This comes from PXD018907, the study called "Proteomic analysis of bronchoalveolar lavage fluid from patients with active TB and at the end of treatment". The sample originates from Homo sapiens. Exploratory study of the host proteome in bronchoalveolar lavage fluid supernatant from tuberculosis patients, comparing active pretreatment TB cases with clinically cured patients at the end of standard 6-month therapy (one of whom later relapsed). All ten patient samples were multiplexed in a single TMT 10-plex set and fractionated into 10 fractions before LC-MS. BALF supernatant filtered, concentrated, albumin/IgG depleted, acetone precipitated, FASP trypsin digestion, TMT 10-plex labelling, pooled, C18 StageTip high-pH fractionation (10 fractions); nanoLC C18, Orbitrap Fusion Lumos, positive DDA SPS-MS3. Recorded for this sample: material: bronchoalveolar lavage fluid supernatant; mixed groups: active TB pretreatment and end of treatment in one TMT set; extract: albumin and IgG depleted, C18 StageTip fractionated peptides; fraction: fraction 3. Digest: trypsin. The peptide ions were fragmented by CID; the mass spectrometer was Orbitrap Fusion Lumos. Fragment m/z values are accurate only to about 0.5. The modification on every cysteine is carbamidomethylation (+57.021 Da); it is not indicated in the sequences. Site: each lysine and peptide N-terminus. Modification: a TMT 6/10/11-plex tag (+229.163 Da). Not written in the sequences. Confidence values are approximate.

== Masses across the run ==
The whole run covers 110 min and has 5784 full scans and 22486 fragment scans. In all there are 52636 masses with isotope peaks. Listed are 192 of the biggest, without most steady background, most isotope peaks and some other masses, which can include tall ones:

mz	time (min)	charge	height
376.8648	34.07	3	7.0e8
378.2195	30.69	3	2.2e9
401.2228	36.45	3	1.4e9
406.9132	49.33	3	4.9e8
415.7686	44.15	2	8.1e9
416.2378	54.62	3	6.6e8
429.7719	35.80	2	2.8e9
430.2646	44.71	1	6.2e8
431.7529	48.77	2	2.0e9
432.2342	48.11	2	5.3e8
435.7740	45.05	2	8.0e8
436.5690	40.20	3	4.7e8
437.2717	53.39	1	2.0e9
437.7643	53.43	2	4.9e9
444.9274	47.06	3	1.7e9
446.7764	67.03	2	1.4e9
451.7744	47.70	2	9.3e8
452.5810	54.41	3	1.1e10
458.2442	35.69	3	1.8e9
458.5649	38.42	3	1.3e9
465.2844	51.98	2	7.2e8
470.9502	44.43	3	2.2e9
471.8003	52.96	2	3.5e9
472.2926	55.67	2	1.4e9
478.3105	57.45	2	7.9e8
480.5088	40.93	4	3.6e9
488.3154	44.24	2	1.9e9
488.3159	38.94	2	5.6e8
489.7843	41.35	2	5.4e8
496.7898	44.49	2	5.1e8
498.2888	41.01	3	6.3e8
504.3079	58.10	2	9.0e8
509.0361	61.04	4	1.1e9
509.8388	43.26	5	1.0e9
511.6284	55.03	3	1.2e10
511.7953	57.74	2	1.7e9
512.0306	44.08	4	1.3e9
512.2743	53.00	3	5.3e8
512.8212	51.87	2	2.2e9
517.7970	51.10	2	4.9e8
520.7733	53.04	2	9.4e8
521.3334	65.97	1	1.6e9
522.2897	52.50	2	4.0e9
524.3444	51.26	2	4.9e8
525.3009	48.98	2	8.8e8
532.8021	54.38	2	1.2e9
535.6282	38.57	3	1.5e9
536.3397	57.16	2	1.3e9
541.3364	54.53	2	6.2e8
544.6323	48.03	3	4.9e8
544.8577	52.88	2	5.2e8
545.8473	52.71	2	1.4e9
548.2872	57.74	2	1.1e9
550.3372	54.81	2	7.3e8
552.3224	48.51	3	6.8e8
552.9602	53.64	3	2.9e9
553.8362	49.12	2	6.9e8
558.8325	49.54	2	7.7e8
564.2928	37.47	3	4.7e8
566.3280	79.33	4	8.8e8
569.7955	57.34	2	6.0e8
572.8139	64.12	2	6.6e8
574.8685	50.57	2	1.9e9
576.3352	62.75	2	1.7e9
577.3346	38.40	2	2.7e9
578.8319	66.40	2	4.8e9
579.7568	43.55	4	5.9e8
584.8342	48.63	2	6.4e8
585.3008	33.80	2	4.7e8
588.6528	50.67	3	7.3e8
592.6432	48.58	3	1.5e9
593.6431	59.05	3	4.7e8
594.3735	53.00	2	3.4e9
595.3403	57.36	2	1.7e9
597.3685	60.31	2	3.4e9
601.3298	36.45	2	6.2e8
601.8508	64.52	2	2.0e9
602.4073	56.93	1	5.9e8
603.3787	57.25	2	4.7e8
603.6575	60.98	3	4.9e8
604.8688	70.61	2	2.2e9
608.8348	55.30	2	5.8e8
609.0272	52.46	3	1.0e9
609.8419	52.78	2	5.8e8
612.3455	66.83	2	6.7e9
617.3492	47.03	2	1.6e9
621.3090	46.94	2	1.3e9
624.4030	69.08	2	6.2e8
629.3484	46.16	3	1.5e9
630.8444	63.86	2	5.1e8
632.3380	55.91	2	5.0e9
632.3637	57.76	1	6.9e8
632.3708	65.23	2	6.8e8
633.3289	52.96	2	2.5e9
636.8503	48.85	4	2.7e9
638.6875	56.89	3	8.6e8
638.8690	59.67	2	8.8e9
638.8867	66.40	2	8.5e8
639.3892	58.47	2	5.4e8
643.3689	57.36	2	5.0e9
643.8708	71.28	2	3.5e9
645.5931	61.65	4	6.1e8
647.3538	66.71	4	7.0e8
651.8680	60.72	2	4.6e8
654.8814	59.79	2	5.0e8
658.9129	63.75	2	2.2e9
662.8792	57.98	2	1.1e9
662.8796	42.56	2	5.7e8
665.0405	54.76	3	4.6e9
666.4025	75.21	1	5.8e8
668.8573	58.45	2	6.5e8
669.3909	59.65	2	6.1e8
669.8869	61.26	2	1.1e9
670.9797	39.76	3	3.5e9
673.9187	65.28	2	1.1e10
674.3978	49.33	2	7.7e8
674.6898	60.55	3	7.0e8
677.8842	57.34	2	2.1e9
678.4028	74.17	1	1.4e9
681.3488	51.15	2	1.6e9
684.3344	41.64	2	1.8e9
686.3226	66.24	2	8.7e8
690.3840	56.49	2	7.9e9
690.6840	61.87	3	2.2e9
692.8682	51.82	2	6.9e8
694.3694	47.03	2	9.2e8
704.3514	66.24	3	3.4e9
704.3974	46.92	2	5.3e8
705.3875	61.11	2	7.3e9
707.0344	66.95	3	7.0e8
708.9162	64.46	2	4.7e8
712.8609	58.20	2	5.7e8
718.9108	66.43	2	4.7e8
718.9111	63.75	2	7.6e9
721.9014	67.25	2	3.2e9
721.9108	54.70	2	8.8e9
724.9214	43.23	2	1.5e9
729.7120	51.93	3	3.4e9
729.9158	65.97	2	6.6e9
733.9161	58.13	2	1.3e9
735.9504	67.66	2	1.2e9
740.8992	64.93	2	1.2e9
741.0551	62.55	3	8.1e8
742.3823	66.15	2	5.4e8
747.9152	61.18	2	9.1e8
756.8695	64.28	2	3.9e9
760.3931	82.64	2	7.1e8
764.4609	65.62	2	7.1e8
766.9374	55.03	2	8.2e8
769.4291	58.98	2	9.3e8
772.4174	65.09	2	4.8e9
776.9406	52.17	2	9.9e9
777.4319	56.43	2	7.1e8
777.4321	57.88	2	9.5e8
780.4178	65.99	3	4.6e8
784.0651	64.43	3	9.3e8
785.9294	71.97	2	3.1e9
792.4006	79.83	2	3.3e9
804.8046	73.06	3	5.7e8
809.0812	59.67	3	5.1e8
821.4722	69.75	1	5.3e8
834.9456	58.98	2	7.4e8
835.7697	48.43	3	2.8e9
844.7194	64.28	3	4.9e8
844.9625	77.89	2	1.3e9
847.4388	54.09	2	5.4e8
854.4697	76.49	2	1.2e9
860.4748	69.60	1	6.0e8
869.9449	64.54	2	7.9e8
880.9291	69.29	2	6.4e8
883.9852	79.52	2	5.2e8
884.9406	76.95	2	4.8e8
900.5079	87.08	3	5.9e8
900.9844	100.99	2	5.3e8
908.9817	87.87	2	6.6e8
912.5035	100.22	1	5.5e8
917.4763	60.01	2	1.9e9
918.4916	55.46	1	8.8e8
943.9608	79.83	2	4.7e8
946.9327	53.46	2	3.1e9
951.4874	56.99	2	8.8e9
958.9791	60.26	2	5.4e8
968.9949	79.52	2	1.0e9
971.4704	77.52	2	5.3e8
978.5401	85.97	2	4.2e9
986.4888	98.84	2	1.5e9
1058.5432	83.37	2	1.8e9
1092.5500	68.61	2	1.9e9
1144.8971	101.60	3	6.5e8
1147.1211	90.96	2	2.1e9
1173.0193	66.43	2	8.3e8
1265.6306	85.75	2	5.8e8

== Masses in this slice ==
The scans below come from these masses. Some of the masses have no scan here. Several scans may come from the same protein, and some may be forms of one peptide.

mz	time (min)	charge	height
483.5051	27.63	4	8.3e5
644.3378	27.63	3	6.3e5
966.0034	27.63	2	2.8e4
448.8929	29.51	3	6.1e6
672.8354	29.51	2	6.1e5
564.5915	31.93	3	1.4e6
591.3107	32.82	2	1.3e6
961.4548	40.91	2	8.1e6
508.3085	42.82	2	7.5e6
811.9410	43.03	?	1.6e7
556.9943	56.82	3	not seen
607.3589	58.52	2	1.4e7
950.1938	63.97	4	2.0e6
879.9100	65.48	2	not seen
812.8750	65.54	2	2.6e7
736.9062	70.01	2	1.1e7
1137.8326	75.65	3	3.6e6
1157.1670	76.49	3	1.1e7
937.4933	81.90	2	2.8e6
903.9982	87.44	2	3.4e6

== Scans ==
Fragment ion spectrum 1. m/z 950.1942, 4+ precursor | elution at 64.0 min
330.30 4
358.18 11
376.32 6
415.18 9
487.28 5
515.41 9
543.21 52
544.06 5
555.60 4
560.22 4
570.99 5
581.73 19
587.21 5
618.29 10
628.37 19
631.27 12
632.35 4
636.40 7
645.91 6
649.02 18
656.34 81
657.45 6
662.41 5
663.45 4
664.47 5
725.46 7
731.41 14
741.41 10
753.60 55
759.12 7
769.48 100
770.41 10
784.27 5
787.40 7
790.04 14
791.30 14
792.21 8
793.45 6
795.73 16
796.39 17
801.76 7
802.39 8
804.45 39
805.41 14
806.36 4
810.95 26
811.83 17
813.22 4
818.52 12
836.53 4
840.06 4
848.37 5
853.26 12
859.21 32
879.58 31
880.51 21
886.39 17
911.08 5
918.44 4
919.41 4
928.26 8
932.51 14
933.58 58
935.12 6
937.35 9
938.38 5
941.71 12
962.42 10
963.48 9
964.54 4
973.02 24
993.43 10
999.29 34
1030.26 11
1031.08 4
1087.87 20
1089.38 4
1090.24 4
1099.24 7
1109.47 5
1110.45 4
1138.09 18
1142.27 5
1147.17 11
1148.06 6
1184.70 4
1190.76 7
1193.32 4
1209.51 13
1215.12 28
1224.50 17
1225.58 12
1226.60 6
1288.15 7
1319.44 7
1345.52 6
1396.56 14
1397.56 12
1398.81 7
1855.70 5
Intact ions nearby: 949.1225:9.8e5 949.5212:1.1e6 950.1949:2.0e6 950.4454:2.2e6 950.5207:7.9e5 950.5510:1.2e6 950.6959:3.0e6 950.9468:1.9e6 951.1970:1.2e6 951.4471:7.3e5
Best candidate: LCGACGNFDGDQTNDWHDSQEKPAMEK, 0.99
Protein: IgGFc-binding protein (FCGBP, Q9Y6R7)
Fragment matches:
| m/z | ion |
|---|---|
| 358.18 | y1-H2O |
| 376.32 | y1 |
| 487.28 | y2-H2O |
| 560.22 | b3 |
| 581.73 | y6 2+ |
| 618.29 | y3-H2O |
| 631.27 | b4 |
| 632.35 | b4 M+1 |
| 636.40 | y3 |
| 645.91 | y7 2+ |
| 753.60 | y9 2+ |
| 787.40 | y5-NH3 |
| 791.30 | b5 |
| 792.21 | b5 M+1 |
| 804.45 | y5 |
| 805.41 | y5 M+1 |
| 810.95 | y10 2+ |
| 848.37 | b6 |
| 859.21 | y18 3+ |
| 879.58 | y11 2+ |
| 962.42 | b7 |
| 1030.26 | y13 2+ |
| 1089.38 | b17 2+ |
| 1109.47 | b8 |
| 1110.45 | b8 M+1 |
| 1147.17 | b18 2+ |
| 1190.76 | b19 2+ |
| 1224.50 | b9 |
| 1225.58 | b9 M+1 |
| 1396.56 | b11 |
| 1397.56 | b11 M+1 |

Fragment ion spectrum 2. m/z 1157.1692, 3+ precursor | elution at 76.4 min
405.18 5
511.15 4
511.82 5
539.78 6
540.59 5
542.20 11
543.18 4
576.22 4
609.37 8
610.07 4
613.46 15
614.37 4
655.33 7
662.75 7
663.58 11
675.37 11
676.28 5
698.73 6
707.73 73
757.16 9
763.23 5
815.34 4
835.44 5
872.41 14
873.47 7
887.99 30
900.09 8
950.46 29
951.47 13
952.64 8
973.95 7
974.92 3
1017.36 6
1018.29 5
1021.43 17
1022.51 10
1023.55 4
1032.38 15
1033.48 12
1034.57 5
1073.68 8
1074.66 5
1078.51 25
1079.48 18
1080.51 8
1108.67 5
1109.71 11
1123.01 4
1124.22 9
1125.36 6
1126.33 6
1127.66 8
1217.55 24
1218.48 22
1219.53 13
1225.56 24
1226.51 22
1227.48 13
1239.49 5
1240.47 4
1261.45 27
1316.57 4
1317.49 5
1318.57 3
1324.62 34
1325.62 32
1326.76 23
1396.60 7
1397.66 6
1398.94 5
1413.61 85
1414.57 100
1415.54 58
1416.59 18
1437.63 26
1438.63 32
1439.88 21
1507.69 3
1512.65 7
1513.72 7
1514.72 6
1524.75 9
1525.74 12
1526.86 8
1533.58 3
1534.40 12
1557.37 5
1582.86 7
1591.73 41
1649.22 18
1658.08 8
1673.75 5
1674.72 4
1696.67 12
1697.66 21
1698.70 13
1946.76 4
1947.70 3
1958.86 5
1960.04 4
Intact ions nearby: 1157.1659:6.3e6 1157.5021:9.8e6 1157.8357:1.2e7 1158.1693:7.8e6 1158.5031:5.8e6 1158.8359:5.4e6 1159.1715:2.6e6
Best candidate: EGCVCDAGFVLSGDTCVPVGQCGCLHDDR, 0.99
Protein: IgGFc-binding protein (FCGBP, Q9Y6R7)
Fragment matches:
| m/z | ion |
|---|---|
| 405.18 | y3 |
| 542.20 | y4 |
| 543.18 | y4 M+1 |
| 576.22 | b3 |
| 609.37 | y10 2+ |
| 613.46 | b9 2+ |
| 655.33 | y5 |
| 675.37 | b4 |
| 676.28 | b4 M+1 |
| 707.73 | y12 2+ |
| 757.16 | y13 2+ |
| 815.34 | y6 |
| 835.44 | b5 |
| 872.41 | y7 |
| 873.47 | y7 M+1 |
| 950.46 | b6 |
| 951.47 | b6 M+1 |
| 1021.43 | b7 |
| 1022.51 | b7 M+1 |
| 1032.38 | y8 |
| 1033.48 | y8 M+1 |
| 1073.68 | y19 2+ |
| 1078.51 | b8 |
| 1079.48 | b8 M+1 |
| 1123.01 | y20 2+ |
| 1217.55 | y10 |
| 1218.48 | y10 M+1 |
| 1225.56 | b9 |
| 1226.51 | b9 M+1 |
| 1316.57 | y11 |
| 1324.62 | b10 |
| 1325.62 | b10 M+1 |
| 1396.60 | y12-NH3 |
| 1397.66 | y12-NH3 M+1 |
| 1413.61 | y12 |
| 1437.63 | b11 |
| 1438.63 | y26-H2O 2+ |
| 1512.65 | y13 |
| 1513.72 | y13 M+1 |
| 1524.75 | b12 |
| 1696.67 | b14 |

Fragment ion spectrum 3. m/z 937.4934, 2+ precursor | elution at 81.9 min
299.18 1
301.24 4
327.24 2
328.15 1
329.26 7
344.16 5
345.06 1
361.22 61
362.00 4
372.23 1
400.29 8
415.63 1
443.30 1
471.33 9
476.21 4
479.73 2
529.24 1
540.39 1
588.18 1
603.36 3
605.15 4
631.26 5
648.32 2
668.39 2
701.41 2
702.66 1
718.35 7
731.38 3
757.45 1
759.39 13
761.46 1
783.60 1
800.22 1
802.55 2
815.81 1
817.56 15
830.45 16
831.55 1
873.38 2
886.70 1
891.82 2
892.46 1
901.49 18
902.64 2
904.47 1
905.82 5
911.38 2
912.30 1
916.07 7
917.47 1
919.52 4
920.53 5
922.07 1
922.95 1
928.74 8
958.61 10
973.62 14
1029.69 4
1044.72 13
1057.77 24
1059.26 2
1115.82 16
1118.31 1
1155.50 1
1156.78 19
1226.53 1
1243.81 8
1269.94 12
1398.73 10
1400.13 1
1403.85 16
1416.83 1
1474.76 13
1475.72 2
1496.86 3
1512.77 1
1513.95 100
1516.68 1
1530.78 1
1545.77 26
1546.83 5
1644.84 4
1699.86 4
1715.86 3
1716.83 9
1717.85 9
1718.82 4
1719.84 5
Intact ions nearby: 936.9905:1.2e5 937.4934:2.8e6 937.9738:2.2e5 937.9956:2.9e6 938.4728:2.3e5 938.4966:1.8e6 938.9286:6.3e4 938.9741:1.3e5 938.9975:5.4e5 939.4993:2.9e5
Best candidate: VAACQAAGVVIEDWR, 0.99
Protein: IgGFc-binding protein (FCGBP, Q9Y6R7)
Fragment matches:
| m/z | ion |
|---|---|
| 301.24 | a1 |
| 329.26 | b1 |
| 344.16 | y2-NH3 |
| 361.22 | y2 |
| 400.29 | b2 |
| 471.33 | b3 |
| 476.21 | y3 |
| 603.36 | a4 |
| 605.15 | y4 |
| 631.26 | b4 |
| 718.35 | y5 |
| 731.38 | a5 |
| 759.39 | b5 |
| 802.55 | a6 |
| 817.56 | y6 |
| 830.45 | b6 |
| 831.55 | b6 M+1 |
| 901.49 | b7 |
| 902.64 | b7 M+1 |
| 928.74 | p-H2O 2+ |
| 958.61 | b8 |
| 973.62 | y8 |
| 1029.69 | a9 |
| 1044.72 | y9 |
| 1057.77 | b9 |
| 1115.82 | y10 |
| 1156.78 | b10 |
| 1243.81 | y11 |
| 1269.94 | b11 |
| 1398.73 | b12 |
| 1403.85 | y12 |
| 1474.76 | y13 |
| 1475.72 | y13 M+1 |
| 1496.86 | b13-NH3 |
| 1513.95 | b13 |
| 1545.77 | y14 |
| 1546.83 | y14 M+1 |
| 1699.86 | b14 |

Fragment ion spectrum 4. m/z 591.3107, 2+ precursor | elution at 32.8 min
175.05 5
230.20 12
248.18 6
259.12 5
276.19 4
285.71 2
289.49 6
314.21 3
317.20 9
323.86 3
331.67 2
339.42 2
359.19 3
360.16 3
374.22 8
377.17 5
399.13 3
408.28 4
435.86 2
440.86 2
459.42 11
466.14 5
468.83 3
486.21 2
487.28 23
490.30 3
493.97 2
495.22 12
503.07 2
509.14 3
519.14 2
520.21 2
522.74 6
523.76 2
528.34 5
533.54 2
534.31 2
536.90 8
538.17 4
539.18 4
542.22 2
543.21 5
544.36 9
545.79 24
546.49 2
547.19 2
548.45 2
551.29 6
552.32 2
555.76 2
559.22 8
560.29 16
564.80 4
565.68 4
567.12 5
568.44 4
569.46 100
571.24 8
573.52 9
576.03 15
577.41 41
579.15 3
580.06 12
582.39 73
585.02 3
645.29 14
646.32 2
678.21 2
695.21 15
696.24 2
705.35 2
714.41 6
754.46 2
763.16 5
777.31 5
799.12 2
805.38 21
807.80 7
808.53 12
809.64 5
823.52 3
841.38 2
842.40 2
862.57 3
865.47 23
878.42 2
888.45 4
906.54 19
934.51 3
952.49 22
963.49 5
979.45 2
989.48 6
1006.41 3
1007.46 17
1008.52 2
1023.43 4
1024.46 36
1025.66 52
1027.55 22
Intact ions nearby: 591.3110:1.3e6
Best candidate: SGLTGCTTR, 0.99
Protein: IgGFc-binding protein (FCGBP, Q9Y6R7)
Fragment matches:
| m/z | ion |
|---|---|
| 175.05 | y1 |
| 259.12 | y2-NH3 |
| 276.19 | y2 |
| 317.20 | b1 |
| 359.19 | y3-H2O |
| 360.16 | y3-NH3 |
| 374.22 | b2 |
| 377.17 | y3 |
| 459.42 | a3 |
| 487.28 | b3 |
| 520.21 | y4-NH3 |
| 582.39 | p-H2O 2+ |
| 645.29 | b5 |
| 646.32 | b5 M+1 |
| 695.21 | y6 |
| 696.24 | y6 M+1 |
| 805.38 | b6 |
| 808.53 | y7 |
| 809.64 | y7 M+1 |
| 865.47 | y8 |
| 888.45 | b7-H2O |
| 906.54 | b7 |
| 989.48 | b8-H2O |
| 1007.46 | b8 |
| 1008.52 | b8 M+1 |

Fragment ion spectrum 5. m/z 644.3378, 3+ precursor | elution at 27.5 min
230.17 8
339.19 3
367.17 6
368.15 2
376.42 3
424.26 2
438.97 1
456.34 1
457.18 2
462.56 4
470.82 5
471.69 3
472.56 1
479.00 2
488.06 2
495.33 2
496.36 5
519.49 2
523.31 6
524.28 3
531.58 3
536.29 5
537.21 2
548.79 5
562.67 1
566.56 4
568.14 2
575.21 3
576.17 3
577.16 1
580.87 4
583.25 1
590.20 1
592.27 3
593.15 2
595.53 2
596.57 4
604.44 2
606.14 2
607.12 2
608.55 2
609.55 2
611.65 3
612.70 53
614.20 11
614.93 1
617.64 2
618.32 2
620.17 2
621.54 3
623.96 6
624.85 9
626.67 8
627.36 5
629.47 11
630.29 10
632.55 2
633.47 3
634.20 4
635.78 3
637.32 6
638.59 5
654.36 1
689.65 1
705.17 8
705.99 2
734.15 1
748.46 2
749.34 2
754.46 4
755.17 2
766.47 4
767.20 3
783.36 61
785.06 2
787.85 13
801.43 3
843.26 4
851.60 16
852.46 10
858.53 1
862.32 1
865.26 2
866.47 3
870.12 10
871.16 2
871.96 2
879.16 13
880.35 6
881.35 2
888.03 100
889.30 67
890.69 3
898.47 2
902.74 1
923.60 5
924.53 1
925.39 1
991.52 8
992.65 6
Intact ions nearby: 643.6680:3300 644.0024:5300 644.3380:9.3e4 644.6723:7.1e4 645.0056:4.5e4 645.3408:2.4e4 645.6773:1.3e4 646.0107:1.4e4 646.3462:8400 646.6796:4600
Best candidate: HGVTCRPQETCK, 0.99
Protein: IgGFc-binding protein (FCGBP, Q9Y6R7)
Fragment matches:
| m/z | ion |
|---|---|
| 339.19 | a1 |
| 367.17 | b1 |
| 368.15 | b1 M+1 |
| 496.36 | y6 2+ |
| 523.31 | b3 |
| 536.29 | y2 |
| 537.21 | y2 M+1 |
| 637.32 | y3 |
| 754.46 | y10 2+ |
| 783.36 | y11 2+ |
| 991.52 | y6 |

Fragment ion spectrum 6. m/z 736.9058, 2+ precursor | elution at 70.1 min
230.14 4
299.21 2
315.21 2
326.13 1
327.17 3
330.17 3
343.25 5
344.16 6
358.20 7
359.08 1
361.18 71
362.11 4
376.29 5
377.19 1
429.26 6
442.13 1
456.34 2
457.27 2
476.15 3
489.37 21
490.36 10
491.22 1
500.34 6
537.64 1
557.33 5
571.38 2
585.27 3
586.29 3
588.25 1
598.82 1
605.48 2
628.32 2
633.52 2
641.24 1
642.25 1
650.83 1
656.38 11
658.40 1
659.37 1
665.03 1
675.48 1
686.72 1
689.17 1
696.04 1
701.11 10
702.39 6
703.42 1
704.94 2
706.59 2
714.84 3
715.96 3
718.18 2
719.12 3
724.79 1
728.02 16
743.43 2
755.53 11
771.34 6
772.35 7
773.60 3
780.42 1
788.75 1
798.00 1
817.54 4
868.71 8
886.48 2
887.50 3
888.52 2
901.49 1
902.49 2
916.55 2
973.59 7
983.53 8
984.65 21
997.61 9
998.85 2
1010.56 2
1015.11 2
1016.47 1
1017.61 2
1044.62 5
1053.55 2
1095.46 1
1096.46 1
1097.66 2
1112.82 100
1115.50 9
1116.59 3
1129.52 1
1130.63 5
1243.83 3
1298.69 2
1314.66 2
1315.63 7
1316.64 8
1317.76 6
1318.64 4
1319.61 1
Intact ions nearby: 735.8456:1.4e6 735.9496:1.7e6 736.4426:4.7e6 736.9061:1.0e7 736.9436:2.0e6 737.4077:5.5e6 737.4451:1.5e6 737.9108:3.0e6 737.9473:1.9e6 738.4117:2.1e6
Relative to scan 3, the neutral mass is about 401.18 Da lighter. The peaks in common include scan 3's y2, y3, y6, y8, y9 and y10. Shifted by that mass: scan 3's b5 to 358.20 (b1 here), b6 to 429.26 (b2 here), b7 to 500.34 (b3 here), b8 to 557.33 (b4 here), b9 to 656.38 (b5 here).
Best candidate: QAAGVVIEDWR, 0.99
Protein: IgGFc-binding protein (FCGBP, Q9Y6R7)
Fragment matches:
| m/z | ion |
|---|---|
| 330.17 | a1 |
| 343.25 | y2-H2O |
| 344.16 | y2-NH3 |
| 358.20 | b1 |
| 359.08 | b1 M+1 |
| 361.18 | y2 |
| 362.11 | y2 M+1 |
| 429.26 | b2 |
| 476.15 | y3 |
| 500.34 | b3 |
| 557.33 | b4 |
| 656.38 | b5 |
| 728.02 | p-H2O 2+ |
| 755.53 | b6 |
| 817.54 | y6 |
| 868.71 | b7 |
| 916.55 | y7 |
| 973.59 | y8 |
| 997.61 | b8 |
| 1044.62 | y9 |
| 1112.82 | b9 |
| 1115.50 | y10 |
| 1116.59 | y10 M+1 |

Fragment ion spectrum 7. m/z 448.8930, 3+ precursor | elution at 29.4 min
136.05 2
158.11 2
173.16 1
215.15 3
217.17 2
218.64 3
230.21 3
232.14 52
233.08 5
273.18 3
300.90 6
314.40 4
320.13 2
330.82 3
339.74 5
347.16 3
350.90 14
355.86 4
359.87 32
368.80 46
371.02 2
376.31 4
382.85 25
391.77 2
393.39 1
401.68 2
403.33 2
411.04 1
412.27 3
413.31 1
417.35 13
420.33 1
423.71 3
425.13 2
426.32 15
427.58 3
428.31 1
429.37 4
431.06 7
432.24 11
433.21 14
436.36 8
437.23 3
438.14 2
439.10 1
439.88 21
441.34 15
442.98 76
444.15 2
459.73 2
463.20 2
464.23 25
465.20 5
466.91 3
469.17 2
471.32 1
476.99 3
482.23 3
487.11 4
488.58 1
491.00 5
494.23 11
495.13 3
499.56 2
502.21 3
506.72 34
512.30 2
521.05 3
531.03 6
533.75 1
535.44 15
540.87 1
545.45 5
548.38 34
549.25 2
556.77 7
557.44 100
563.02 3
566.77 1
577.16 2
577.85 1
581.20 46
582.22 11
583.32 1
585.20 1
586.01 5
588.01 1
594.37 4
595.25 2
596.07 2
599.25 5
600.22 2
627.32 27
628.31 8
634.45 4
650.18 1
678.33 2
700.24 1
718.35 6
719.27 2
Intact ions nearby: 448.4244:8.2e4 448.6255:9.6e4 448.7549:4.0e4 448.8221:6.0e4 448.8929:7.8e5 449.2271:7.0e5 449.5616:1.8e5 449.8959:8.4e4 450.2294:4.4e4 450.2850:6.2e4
Best candidate: PHYHSFDGR, 0.99
Protein: IgGFc-binding protein (FCGBP, Q9Y6R7)
Fragment matches:
| m/z | ion |
|---|---|
| 136.05 | immonium Y |
| 215.15 | y2-NH3 |
| 232.14 | y2 |
| 347.16 | y3 |
| 359.87 | y6 2+ |
| 382.85 | b4 2+ |
| 417.35 | b5-H2O 2+ |
| 426.32 | b5 2+ |
| 432.24 | y7-H2O 2+ |
| 441.34 | y7 2+ |
| 442.98 | p-H2O 3+ |
| 464.23 | b2 |
| 465.20 | b2 M+1 |
| 494.23 | y4 |
| 495.13 | y4 M+1 |
| 548.38 | b7-H2O 2+ |
| 557.44 | b7 2+ |
| 581.20 | y5 |
| 582.22 | y5 M+1 |
| 627.32 | b3 |
| 628.31 | b3 M+1 |
| 718.35 | y6 |
| 719.27 | y6 M+1 |

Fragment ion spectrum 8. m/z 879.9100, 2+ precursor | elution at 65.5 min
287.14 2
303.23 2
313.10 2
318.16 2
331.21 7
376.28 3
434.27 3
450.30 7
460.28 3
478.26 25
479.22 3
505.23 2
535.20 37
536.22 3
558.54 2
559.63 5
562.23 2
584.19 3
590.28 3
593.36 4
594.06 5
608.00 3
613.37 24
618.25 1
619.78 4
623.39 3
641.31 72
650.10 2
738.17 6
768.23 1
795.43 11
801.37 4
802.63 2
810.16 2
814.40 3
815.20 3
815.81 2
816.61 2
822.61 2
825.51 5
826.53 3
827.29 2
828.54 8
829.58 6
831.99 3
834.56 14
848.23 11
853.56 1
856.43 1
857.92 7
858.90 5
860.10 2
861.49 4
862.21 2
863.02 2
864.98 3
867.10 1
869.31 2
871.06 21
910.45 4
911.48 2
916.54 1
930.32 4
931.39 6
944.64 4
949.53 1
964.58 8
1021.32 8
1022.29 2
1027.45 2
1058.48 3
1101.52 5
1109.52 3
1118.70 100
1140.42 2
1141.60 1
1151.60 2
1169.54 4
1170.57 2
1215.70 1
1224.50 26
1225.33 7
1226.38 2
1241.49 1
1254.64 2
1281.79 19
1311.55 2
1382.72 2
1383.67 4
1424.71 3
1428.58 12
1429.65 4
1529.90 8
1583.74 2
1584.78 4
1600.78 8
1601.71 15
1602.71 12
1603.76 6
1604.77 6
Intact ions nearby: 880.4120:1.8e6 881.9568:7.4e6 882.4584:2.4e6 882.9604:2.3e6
Best candidate: TFYPGPGCDSLCR, 0.99
Protein: IgGFc-binding protein (FCGBP, Q9Y6R7)
Fragment matches:
| m/z | ion |
|---|---|
| 303.23 | a1 |
| 331.21 | b1 |
| 434.27 | y7 2+ |
| 450.30 | a2 |
| 460.28 | b2-H2O |
| 478.26 | b2 |
| 479.22 | b2 M+1 |
| 535.20 | y4 |
| 536.22 | y4 M+1 |
| 613.37 | a3 |
| 623.39 | b3-H2O |
| 641.31 | b3 |
| 795.43 | b5 |
| 871.06 | p-H2O 2+ |
| 931.39 | b7-H2O |
| 1021.32 | y9 |
| 1022.29 | y9 M+1 |
| 1101.52 | y10-NH3 |
| 1109.52 | b8 |
| 1224.50 | b9 |
| 1225.33 | b9 M+1 |
| 1311.55 | b10 |
| 1424.71 | b11 |
| 1428.58 | y12 |
| 1429.65 | y12 M+1 |
| 1584.78 | b12 |

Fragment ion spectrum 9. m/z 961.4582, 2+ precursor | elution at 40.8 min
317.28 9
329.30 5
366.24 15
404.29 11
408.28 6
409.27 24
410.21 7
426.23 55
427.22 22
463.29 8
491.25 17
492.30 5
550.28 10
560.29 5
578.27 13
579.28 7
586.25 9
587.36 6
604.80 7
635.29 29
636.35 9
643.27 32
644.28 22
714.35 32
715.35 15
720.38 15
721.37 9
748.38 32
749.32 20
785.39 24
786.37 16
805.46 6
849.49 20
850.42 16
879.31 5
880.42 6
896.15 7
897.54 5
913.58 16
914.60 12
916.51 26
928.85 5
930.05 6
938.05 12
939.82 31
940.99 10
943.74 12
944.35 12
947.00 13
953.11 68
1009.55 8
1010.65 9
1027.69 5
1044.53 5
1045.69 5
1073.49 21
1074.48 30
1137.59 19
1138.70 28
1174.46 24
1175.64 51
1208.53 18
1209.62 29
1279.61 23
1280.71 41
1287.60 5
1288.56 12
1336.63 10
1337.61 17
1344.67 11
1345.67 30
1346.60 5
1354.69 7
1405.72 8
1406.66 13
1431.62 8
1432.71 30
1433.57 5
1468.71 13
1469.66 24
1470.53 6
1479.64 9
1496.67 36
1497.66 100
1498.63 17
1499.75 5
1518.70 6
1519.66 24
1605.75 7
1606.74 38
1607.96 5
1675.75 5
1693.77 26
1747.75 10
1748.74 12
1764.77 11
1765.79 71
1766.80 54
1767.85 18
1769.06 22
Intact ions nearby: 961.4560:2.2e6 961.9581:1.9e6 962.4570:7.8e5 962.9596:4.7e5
Best candidate: SSSSGLTCQAAGCPPGR, 0.99
Protein: IgGFc-binding protein (FCGBP, Q9Y6R7)
Fragment matches:
| m/z | ion |
|---|---|
| 317.28 | b1 |
| 329.30 | y3 |
| 404.29 | b2 |
| 408.28 | y4-H2O |
| 409.27 | y4-NH3 |
| 410.21 | y4-NH3 M+1 |
| 426.23 | y4 |
| 427.22 | y4 M+1 |
| 463.29 | a3 |
| 491.25 | b3 |
| 492.30 | b3 M+1 |
| 550.28 | a4 |
| 560.29 | b4-H2O |
| 578.27 | b4 |
| 579.28 | b4 M+1 |
| 586.25 | y5 |
| 635.29 | b5 |
| 636.35 | b5 M+1 |
| 643.27 | y6 |
| 714.35 | y7 |
| 715.35 | y7 M+1 |
| 720.38 | a6 |
| 748.38 | b6 |
| 749.32 | b6 M+1 |
| 785.39 | y8 |
| 849.49 | b7 |
| 1009.55 | b8 |
| 1073.49 | y10 |
| 1137.59 | b9 |
| 1174.46 | y11 |
| 1208.53 | b10 |
| 1279.61 | b11 |
| 1287.60 | y12 |
| 1336.63 | b12 |
| 1344.67 | y13 |
| 1431.62 | y14 |
| 1479.64 | b13-NH3 |
| 1496.67 | b13 |
| 1518.70 | y15 |
| 1605.75 | y16 |
| 1747.75 | b16 |
| 1748.74 | b16 M+1 |

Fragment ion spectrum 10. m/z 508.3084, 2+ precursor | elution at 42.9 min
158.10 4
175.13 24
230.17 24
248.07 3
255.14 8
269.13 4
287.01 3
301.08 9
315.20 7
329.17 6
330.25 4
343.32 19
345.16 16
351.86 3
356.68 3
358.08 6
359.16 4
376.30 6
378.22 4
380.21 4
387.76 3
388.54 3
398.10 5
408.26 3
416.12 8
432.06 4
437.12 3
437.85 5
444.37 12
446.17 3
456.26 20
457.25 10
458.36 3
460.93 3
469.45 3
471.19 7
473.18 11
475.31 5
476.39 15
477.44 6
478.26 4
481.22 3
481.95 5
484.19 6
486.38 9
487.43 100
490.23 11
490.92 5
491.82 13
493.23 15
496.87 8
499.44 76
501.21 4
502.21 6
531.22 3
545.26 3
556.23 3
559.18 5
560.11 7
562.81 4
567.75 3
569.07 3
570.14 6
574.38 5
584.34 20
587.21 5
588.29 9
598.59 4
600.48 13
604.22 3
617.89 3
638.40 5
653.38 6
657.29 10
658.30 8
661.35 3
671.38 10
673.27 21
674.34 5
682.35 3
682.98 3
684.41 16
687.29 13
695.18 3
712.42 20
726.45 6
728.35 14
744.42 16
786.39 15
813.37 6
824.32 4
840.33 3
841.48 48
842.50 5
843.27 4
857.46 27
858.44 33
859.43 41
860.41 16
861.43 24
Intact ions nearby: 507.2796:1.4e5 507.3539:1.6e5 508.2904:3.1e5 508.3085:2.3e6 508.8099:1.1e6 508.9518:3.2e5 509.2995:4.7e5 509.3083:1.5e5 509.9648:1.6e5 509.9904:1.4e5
Best candidate: VQLSSPR, 0.95
Protein: Alpha-mannosidase 2C1 (MAN2C1, Q9NTJ4)
Fragment matches:
| m/z | ion |
|---|---|
| 158.10 | y1-NH3 |
| 175.13 | y1 |
| 255.14 | y2-NH3 |
| 301.08 | a1 |
| 329.17 | b1 |
| 446.17 | y4 |
| 499.44 | p-H2O 2+ |
| 657.29 | b4 |
| 687.29 | y6 |
| 726.45 | b5-H2O |
| 744.42 | b5 |
| 841.48 | b6 |
| 842.50 | b6 M+1 |

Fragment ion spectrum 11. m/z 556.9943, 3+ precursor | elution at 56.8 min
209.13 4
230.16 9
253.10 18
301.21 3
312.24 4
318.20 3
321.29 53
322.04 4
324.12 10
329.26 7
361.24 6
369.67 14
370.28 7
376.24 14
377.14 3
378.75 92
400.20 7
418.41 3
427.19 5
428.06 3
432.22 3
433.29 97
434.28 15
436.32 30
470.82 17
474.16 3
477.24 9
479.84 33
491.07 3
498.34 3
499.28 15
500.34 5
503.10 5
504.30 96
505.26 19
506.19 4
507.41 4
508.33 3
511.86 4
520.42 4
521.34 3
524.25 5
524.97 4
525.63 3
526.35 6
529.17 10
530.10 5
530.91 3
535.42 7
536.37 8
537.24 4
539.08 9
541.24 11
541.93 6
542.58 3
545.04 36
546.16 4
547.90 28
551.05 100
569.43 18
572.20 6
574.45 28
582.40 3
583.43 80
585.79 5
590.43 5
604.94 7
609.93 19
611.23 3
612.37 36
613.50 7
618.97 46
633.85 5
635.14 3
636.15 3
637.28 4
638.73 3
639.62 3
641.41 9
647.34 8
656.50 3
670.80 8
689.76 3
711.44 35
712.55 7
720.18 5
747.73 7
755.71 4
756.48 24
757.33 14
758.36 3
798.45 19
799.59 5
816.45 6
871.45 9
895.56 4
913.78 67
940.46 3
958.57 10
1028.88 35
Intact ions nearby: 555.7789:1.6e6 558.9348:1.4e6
Best candidate: VAVIVSN(deam)DHAGK, 0.99
Protein: IgGFc-binding protein (FCGBP, Q9Y6R7)
Fragment matches:
| m/z | ion |
|---|---|
| 301.21 | a1 |
| 321.29 | y4 2+ |
| 329.26 | b1 |
| 376.24 | y1 |
| 377.14 | y1 M+1 |
| 378.75 | y5 2+ |
| 400.20 | b2 |
| 433.29 | y2 |
| 434.28 | y2 M+1 |
| 436.32 | y6 2+ |
| 470.82 | y7-H2O 2+ |
| 479.84 | y7 2+ |
| 499.28 | b3 |
| 500.34 | b3 M+1 |
| 504.30 | y3 |
| 505.26 | y3 M+1 |
| 529.17 | y8 2+ |
| 551.05 | p-H2O 3+ |
| 574.45 | b9-H2O 2+ |
| 583.43 | b9 2+ |
| 585.79 | y9 2+ |
| 609.93 | b10-H2O 2+ |
| 612.37 | b4 |
| 613.50 | b4 M+1 |
| 618.97 | b10 2+ |
| 641.41 | y4 |
| 647.34 | b11 2+ |
| 670.80 | y11 2+ |
| 711.44 | b5 |
| 712.55 | b5 M+1 |
| 756.48 | y5 |
| 757.33 | y5 M+1 |
| 798.45 | b6 |
| 799.59 | b6 M+1 |
| 871.45 | y6 |
| 895.56 | b7-H2O |
| 958.57 | y7 |

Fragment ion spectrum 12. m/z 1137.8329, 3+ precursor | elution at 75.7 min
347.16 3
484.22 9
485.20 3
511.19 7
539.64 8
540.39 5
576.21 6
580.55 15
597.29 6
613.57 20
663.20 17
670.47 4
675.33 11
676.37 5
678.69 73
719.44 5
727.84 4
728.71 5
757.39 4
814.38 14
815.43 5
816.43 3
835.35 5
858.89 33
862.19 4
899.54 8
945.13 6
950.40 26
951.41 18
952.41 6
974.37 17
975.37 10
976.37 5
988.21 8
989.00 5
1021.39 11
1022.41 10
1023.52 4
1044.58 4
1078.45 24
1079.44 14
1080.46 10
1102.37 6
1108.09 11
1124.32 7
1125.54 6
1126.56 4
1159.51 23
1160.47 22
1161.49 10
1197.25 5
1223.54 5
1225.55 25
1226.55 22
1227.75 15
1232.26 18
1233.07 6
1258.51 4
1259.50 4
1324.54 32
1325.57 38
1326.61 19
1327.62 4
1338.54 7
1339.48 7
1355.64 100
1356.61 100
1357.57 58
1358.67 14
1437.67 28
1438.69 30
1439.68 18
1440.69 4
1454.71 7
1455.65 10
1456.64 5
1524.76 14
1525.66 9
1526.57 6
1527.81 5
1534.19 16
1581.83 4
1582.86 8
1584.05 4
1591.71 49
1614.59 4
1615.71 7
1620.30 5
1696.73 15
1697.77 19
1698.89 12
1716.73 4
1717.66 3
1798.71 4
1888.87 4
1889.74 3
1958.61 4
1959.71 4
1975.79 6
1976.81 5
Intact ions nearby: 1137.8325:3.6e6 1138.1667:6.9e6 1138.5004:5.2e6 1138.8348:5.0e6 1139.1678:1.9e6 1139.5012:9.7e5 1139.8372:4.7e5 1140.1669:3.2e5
Best candidate: EGCVCDAGFVLSGDTCVPVGQCGCLHDGR, 0.99
Protein: IgGFc-binding protein (FCGBP, Q9Y6R7)
Fragment matches:
| m/z | ion |
|---|---|
| 347.16 | y3 |
| 484.22 | y4 |
| 485.20 | y4 M+1 |
| 576.21 | b3 |
| 580.55 | y10 2+ |
| 597.29 | y5 |
| 675.33 | b4 |
| 676.37 | b4 M+1 |
| 678.69 | y12 2+ |
| 727.84 | y13 2+ |
| 757.39 | y6 |
| 814.38 | y7 |
| 815.43 | y7 M+1 |
| 835.35 | b5 |
| 899.54 | b15 2+ |
| 950.40 | b6 |
| 951.41 | b6 M+1 |
| 974.37 | y8 |
| 975.37 | y8 M+1 |
| 988.21 | y18 2+ |
| 1021.39 | b7 |
| 1044.58 | y19 2+ |
| 1078.45 | b8 |
| 1079.44 | b8 M+1 |
| 1102.37 | y9 |
| 1159.51 | y10 |
| 1225.55 | b9 |
| 1226.55 | b9 M+1 |
| 1258.51 | y11 |
| 1259.50 | y11 M+1 |
| 1324.54 | b10 |
| 1338.54 | y12-NH3 |
| 1339.48 | y12-NH3 M+1 |
| 1355.64 | y12 |
| 1356.61 | y12 M+1 |
| 1437.67 | b11 |
| 1438.69 | b11 M+1 |
| 1454.71 | y13 |
| 1455.65 | b25-H2O 2+ |
| 1524.76 | b12 |
| 1525.66 | b12 M+1 |
| 1614.59 | y14 |
| 1696.73 | b14 |
| 1697.77 | y15-H2O |
| 1698.89 | y15-H2O M+1 |

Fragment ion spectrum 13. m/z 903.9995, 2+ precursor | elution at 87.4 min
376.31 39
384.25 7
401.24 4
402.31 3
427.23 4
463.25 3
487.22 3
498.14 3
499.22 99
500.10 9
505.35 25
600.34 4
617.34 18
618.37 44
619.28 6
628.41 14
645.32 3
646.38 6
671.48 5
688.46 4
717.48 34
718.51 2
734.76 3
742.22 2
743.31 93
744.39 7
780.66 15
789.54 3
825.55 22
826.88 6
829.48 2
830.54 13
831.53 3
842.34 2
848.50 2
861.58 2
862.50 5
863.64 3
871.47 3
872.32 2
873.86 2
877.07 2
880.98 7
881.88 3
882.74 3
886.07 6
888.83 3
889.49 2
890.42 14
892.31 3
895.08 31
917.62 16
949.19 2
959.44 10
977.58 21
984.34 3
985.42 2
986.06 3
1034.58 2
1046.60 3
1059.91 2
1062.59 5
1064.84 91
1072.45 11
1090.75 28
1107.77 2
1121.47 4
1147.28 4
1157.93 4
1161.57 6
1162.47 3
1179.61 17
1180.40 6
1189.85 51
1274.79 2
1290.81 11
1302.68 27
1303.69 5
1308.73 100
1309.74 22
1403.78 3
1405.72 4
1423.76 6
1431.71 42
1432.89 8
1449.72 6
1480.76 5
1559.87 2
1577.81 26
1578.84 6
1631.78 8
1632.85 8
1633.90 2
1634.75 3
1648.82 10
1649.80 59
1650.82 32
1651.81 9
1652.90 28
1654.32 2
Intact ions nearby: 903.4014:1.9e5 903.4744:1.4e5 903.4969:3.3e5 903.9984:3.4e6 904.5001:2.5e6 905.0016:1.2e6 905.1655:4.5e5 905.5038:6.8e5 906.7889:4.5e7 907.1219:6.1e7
Best candidate: PGDEDFSIVLEK, 0.99
Protein: IgGFc-binding protein (FCGBP, Q9Y6R7)
Fragment matches:
| m/z | ion |
|---|---|
| 376.31 | y1 |
| 384.25 | b2 |
| 499.22 | b3 |
| 500.10 | b3 M+1 |
| 505.35 | y2 |
| 618.37 | y3 |
| 619.28 | y3 M+1 |
| 628.41 | b4 |
| 717.48 | y4 |
| 718.51 | y4 M+1 |
| 743.31 | b5 |
| 744.39 | b5 M+1 |
| 830.54 | y5 |
| 831.53 | y5 M+1 |
| 890.42 | b6 |
| 895.08 | p-H2O 2+ |
| 917.62 | y6 |
| 959.44 | b7-H2O |
| 977.58 | b7 |
| 1046.60 | y7-H2O |
| 1062.59 | a8 |
| 1064.84 | y7 |
| 1072.45 | b8-H2O |
| 1179.61 | y8 |
| 1290.81 | y9-H2O |
| 1302.68 | b10 |
| 1303.69 | b10 M+1 |
| 1308.73 | y9 |
| 1309.74 | y9 M+1 |
| 1403.78 | a11 |
| 1405.72 | y10-H2O |
| 1423.76 | y10 |
| 1431.71 | b11 |
| 1432.89 | b11 M+1 |
| 1480.76 | y11 |

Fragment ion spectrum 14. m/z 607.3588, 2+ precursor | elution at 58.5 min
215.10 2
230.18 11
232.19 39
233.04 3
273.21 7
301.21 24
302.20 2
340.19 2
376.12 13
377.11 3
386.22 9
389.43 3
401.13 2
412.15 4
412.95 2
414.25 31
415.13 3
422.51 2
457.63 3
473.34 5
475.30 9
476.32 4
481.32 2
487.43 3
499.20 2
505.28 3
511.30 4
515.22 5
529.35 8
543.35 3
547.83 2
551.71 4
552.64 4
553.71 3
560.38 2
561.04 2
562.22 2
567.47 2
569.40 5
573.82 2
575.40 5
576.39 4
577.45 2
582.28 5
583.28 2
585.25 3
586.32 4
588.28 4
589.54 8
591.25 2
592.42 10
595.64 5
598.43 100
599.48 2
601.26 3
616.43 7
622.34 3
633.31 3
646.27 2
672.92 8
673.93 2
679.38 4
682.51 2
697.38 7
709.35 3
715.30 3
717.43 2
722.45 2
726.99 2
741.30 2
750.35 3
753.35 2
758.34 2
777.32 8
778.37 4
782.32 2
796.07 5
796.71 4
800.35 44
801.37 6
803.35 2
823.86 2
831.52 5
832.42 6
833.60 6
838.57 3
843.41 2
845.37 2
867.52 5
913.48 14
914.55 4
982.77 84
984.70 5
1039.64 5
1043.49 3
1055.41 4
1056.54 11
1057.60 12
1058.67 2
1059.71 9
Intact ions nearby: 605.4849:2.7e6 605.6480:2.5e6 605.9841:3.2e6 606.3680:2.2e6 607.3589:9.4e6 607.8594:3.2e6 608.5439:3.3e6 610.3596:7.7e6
Best candidate: ALPVSVADGR, 0.99
Protein: IgGFc-binding protein (FCGBP, Q9Y6R7)
Fragment matches:
| m/z | ion |
|---|---|
| 215.10 | y2-NH3 |
| 232.19 | y2 |
| 273.21 | a1 |
| 301.21 | b1 |
| 386.22 | a2 |
| 401.13 | y4-NH3 |
| 414.25 | b2 |
| 415.13 | b2 M+1 |
| 499.20 | y5-H2O |
| 511.30 | b3 |
| 586.32 | y6-H2O |
| 592.42 | b4-H2O |
| 598.43 | p-H2O 2+ |
| 679.38 | b5-H2O |
| 697.38 | b5 |
| 800.35 | y8 |
| 801.37 | y8 M+1 |
| 867.52 | b7 |
| 913.48 | y9 |
| 914.55 | y9 M+1 |
| 1039.64 | b9 |

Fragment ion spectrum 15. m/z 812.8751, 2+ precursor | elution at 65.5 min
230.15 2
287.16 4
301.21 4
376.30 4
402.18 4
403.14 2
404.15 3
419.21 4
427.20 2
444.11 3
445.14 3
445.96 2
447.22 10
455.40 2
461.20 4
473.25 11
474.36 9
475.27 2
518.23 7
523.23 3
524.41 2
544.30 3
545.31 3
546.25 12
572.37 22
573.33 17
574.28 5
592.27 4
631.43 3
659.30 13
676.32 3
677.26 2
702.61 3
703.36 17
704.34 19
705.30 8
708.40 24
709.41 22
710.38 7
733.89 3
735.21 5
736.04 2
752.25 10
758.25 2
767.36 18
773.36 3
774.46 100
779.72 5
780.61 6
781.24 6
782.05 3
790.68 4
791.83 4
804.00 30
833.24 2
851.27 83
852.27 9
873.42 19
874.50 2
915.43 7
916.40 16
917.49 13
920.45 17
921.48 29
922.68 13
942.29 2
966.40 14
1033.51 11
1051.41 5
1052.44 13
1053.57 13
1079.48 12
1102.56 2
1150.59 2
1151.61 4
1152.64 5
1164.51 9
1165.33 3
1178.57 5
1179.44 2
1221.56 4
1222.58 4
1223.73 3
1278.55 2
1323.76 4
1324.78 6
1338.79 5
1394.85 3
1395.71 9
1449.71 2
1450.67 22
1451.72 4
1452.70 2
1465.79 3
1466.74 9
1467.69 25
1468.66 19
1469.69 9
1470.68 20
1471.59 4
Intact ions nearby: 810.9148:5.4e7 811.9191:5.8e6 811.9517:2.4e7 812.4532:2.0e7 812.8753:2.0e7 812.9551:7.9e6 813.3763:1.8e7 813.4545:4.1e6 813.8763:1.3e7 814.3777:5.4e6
Best candidate: GCVLDVCMGGGDR, 0.99
Protein: IgGFc-binding protein (FCGBP, Q9Y6R7)
Fragment matches:
| m/z | ion |
|---|---|
| 287.16 | b1 |
| 404.15 | y4 |
| 419.21 | a2 |
| 444.11 | y5-NH3 |
| 447.22 | b2 |
| 461.20 | y5 |
| 518.23 | a3 |
| 546.25 | b3 |
| 592.27 | y6 |
| 631.43 | a4 |
| 659.30 | b4 |
| 735.21 | y7-NH3 |
| 736.04 | y7-NH3 M+1 |
| 752.25 | y7 |
| 774.46 | b5 |
| 804.00 | p-H2O 2+ |
| 851.27 | y8 |
| 852.27 | y8 M+1 |
| 873.42 | b6 |
| 874.50 | b6 M+1 |
| 966.40 | y9 |
| 1033.51 | b7 |
| 1079.48 | y10 |
| 1164.51 | b8 |
| 1165.33 | b8 M+1 |
| 1178.57 | y11 |
| 1179.44 | y11 M+1 |
| 1221.56 | b9 |
| 1222.58 | b9 M+1 |
| 1278.55 | b10 |
| 1450.67 | b12 |
| 1451.72 | b12 M+1 |

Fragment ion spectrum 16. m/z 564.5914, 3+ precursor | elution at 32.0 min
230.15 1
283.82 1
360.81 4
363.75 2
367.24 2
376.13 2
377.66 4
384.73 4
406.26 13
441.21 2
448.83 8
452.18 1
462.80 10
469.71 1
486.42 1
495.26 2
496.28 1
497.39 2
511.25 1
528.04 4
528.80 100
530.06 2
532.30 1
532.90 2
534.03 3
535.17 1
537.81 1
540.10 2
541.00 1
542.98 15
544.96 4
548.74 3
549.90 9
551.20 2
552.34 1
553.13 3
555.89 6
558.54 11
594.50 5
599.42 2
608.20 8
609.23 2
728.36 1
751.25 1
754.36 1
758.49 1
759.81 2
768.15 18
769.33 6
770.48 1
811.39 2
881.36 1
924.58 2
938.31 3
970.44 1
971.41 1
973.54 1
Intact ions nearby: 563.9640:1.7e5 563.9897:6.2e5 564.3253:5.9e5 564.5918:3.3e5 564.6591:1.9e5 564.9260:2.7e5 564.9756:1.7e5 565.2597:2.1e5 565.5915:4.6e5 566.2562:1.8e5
Best candidate: HGAVCGLCGNM(ox)DR, 0.99
Protein: IgGFc-binding protein (FCGBP, Q9Y6R7)
Fragment matches:
| m/z | ion |
|---|---|
| 367.24 | b1 |
| 377.66 | b5 2+ |
| 384.73 | y6 2+ |
| 406.26 | b2-H2O or b6 2+ |
| 462.80 | b7 2+ |
| 495.26 | b3 |
| 542.98 | b8 2+ |
| 549.90 | y9 2+ |
| 558.54 | p-H2O 3+ |
| 608.20 | y5 |
| 609.23 | y5 M+1 |
| 759.81 | b12 2+ |
| 768.15 | y6 |
| 769.33 | y6 M+1 |
| 811.39 | b6 |
| 924.58 | b7 |
| 938.31 | y8 |

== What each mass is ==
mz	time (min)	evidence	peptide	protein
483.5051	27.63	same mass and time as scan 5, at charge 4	HGVTCRPQETCK	FCGBP
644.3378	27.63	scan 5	HGVTCRPQETCK	FCGBP
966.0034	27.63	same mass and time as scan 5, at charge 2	HGVTCRPQETCK	FCGBP
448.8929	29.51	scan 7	PHYHSFDGR	FCGBP
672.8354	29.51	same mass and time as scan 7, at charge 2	PHYHSFDGR	FCGBP
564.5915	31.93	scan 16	HGAVCGLCGNM(ox)DR	FCGBP
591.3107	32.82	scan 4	SGLTGCTTR	FCGBP
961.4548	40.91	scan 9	SSSSGLTCQAAGCPPGR	FCGBP
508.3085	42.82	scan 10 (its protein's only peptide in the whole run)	VQLSSPR	MAN2C1 (rests on one peptide)
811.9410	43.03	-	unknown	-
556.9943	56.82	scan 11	VAVIVSN(deam)DHAGK	FCGBP
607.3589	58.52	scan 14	ALPVSVADGR	FCGBP
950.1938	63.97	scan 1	LCGACGNFDGDQTNDWHDSQEKPAMEK	FCGBP
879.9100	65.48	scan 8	TFYPGPGCDSLCR	FCGBP
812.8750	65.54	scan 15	GCVLDVCMGGGDR	FCGBP
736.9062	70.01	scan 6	QAAGVVIEDWR	FCGBP
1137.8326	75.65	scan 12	EGCVCDAGFVLSGDTCVPVGQCGCLHDGR	FCGBP
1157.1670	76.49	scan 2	EGCVCDAGFVLSGDTCVPVGQCGCLHDDR	FCGBP
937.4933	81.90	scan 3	VAACQAAGVVIEDWR	FCGBP
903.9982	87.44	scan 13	PGDEDFSIVLEK	FCGBP

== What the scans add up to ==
- Scans 1, 2, 3, 4, 5, 6, 7, 8, 9, 11, 12, 13, 14, 15 and 16: 15 peptides of IgGFc-binding protein (FCGBP, Q9Y6R7). These scans cover residues 1646-1657, 1679-1687, 1762-1771, 1808-1820, 1904-1916, 1927-1941, 2369-2397, 2404-2416, 4771-4799, 4890-4901, 5142-5150, 5201-5217 and 5356-5394 of its 5405 residues.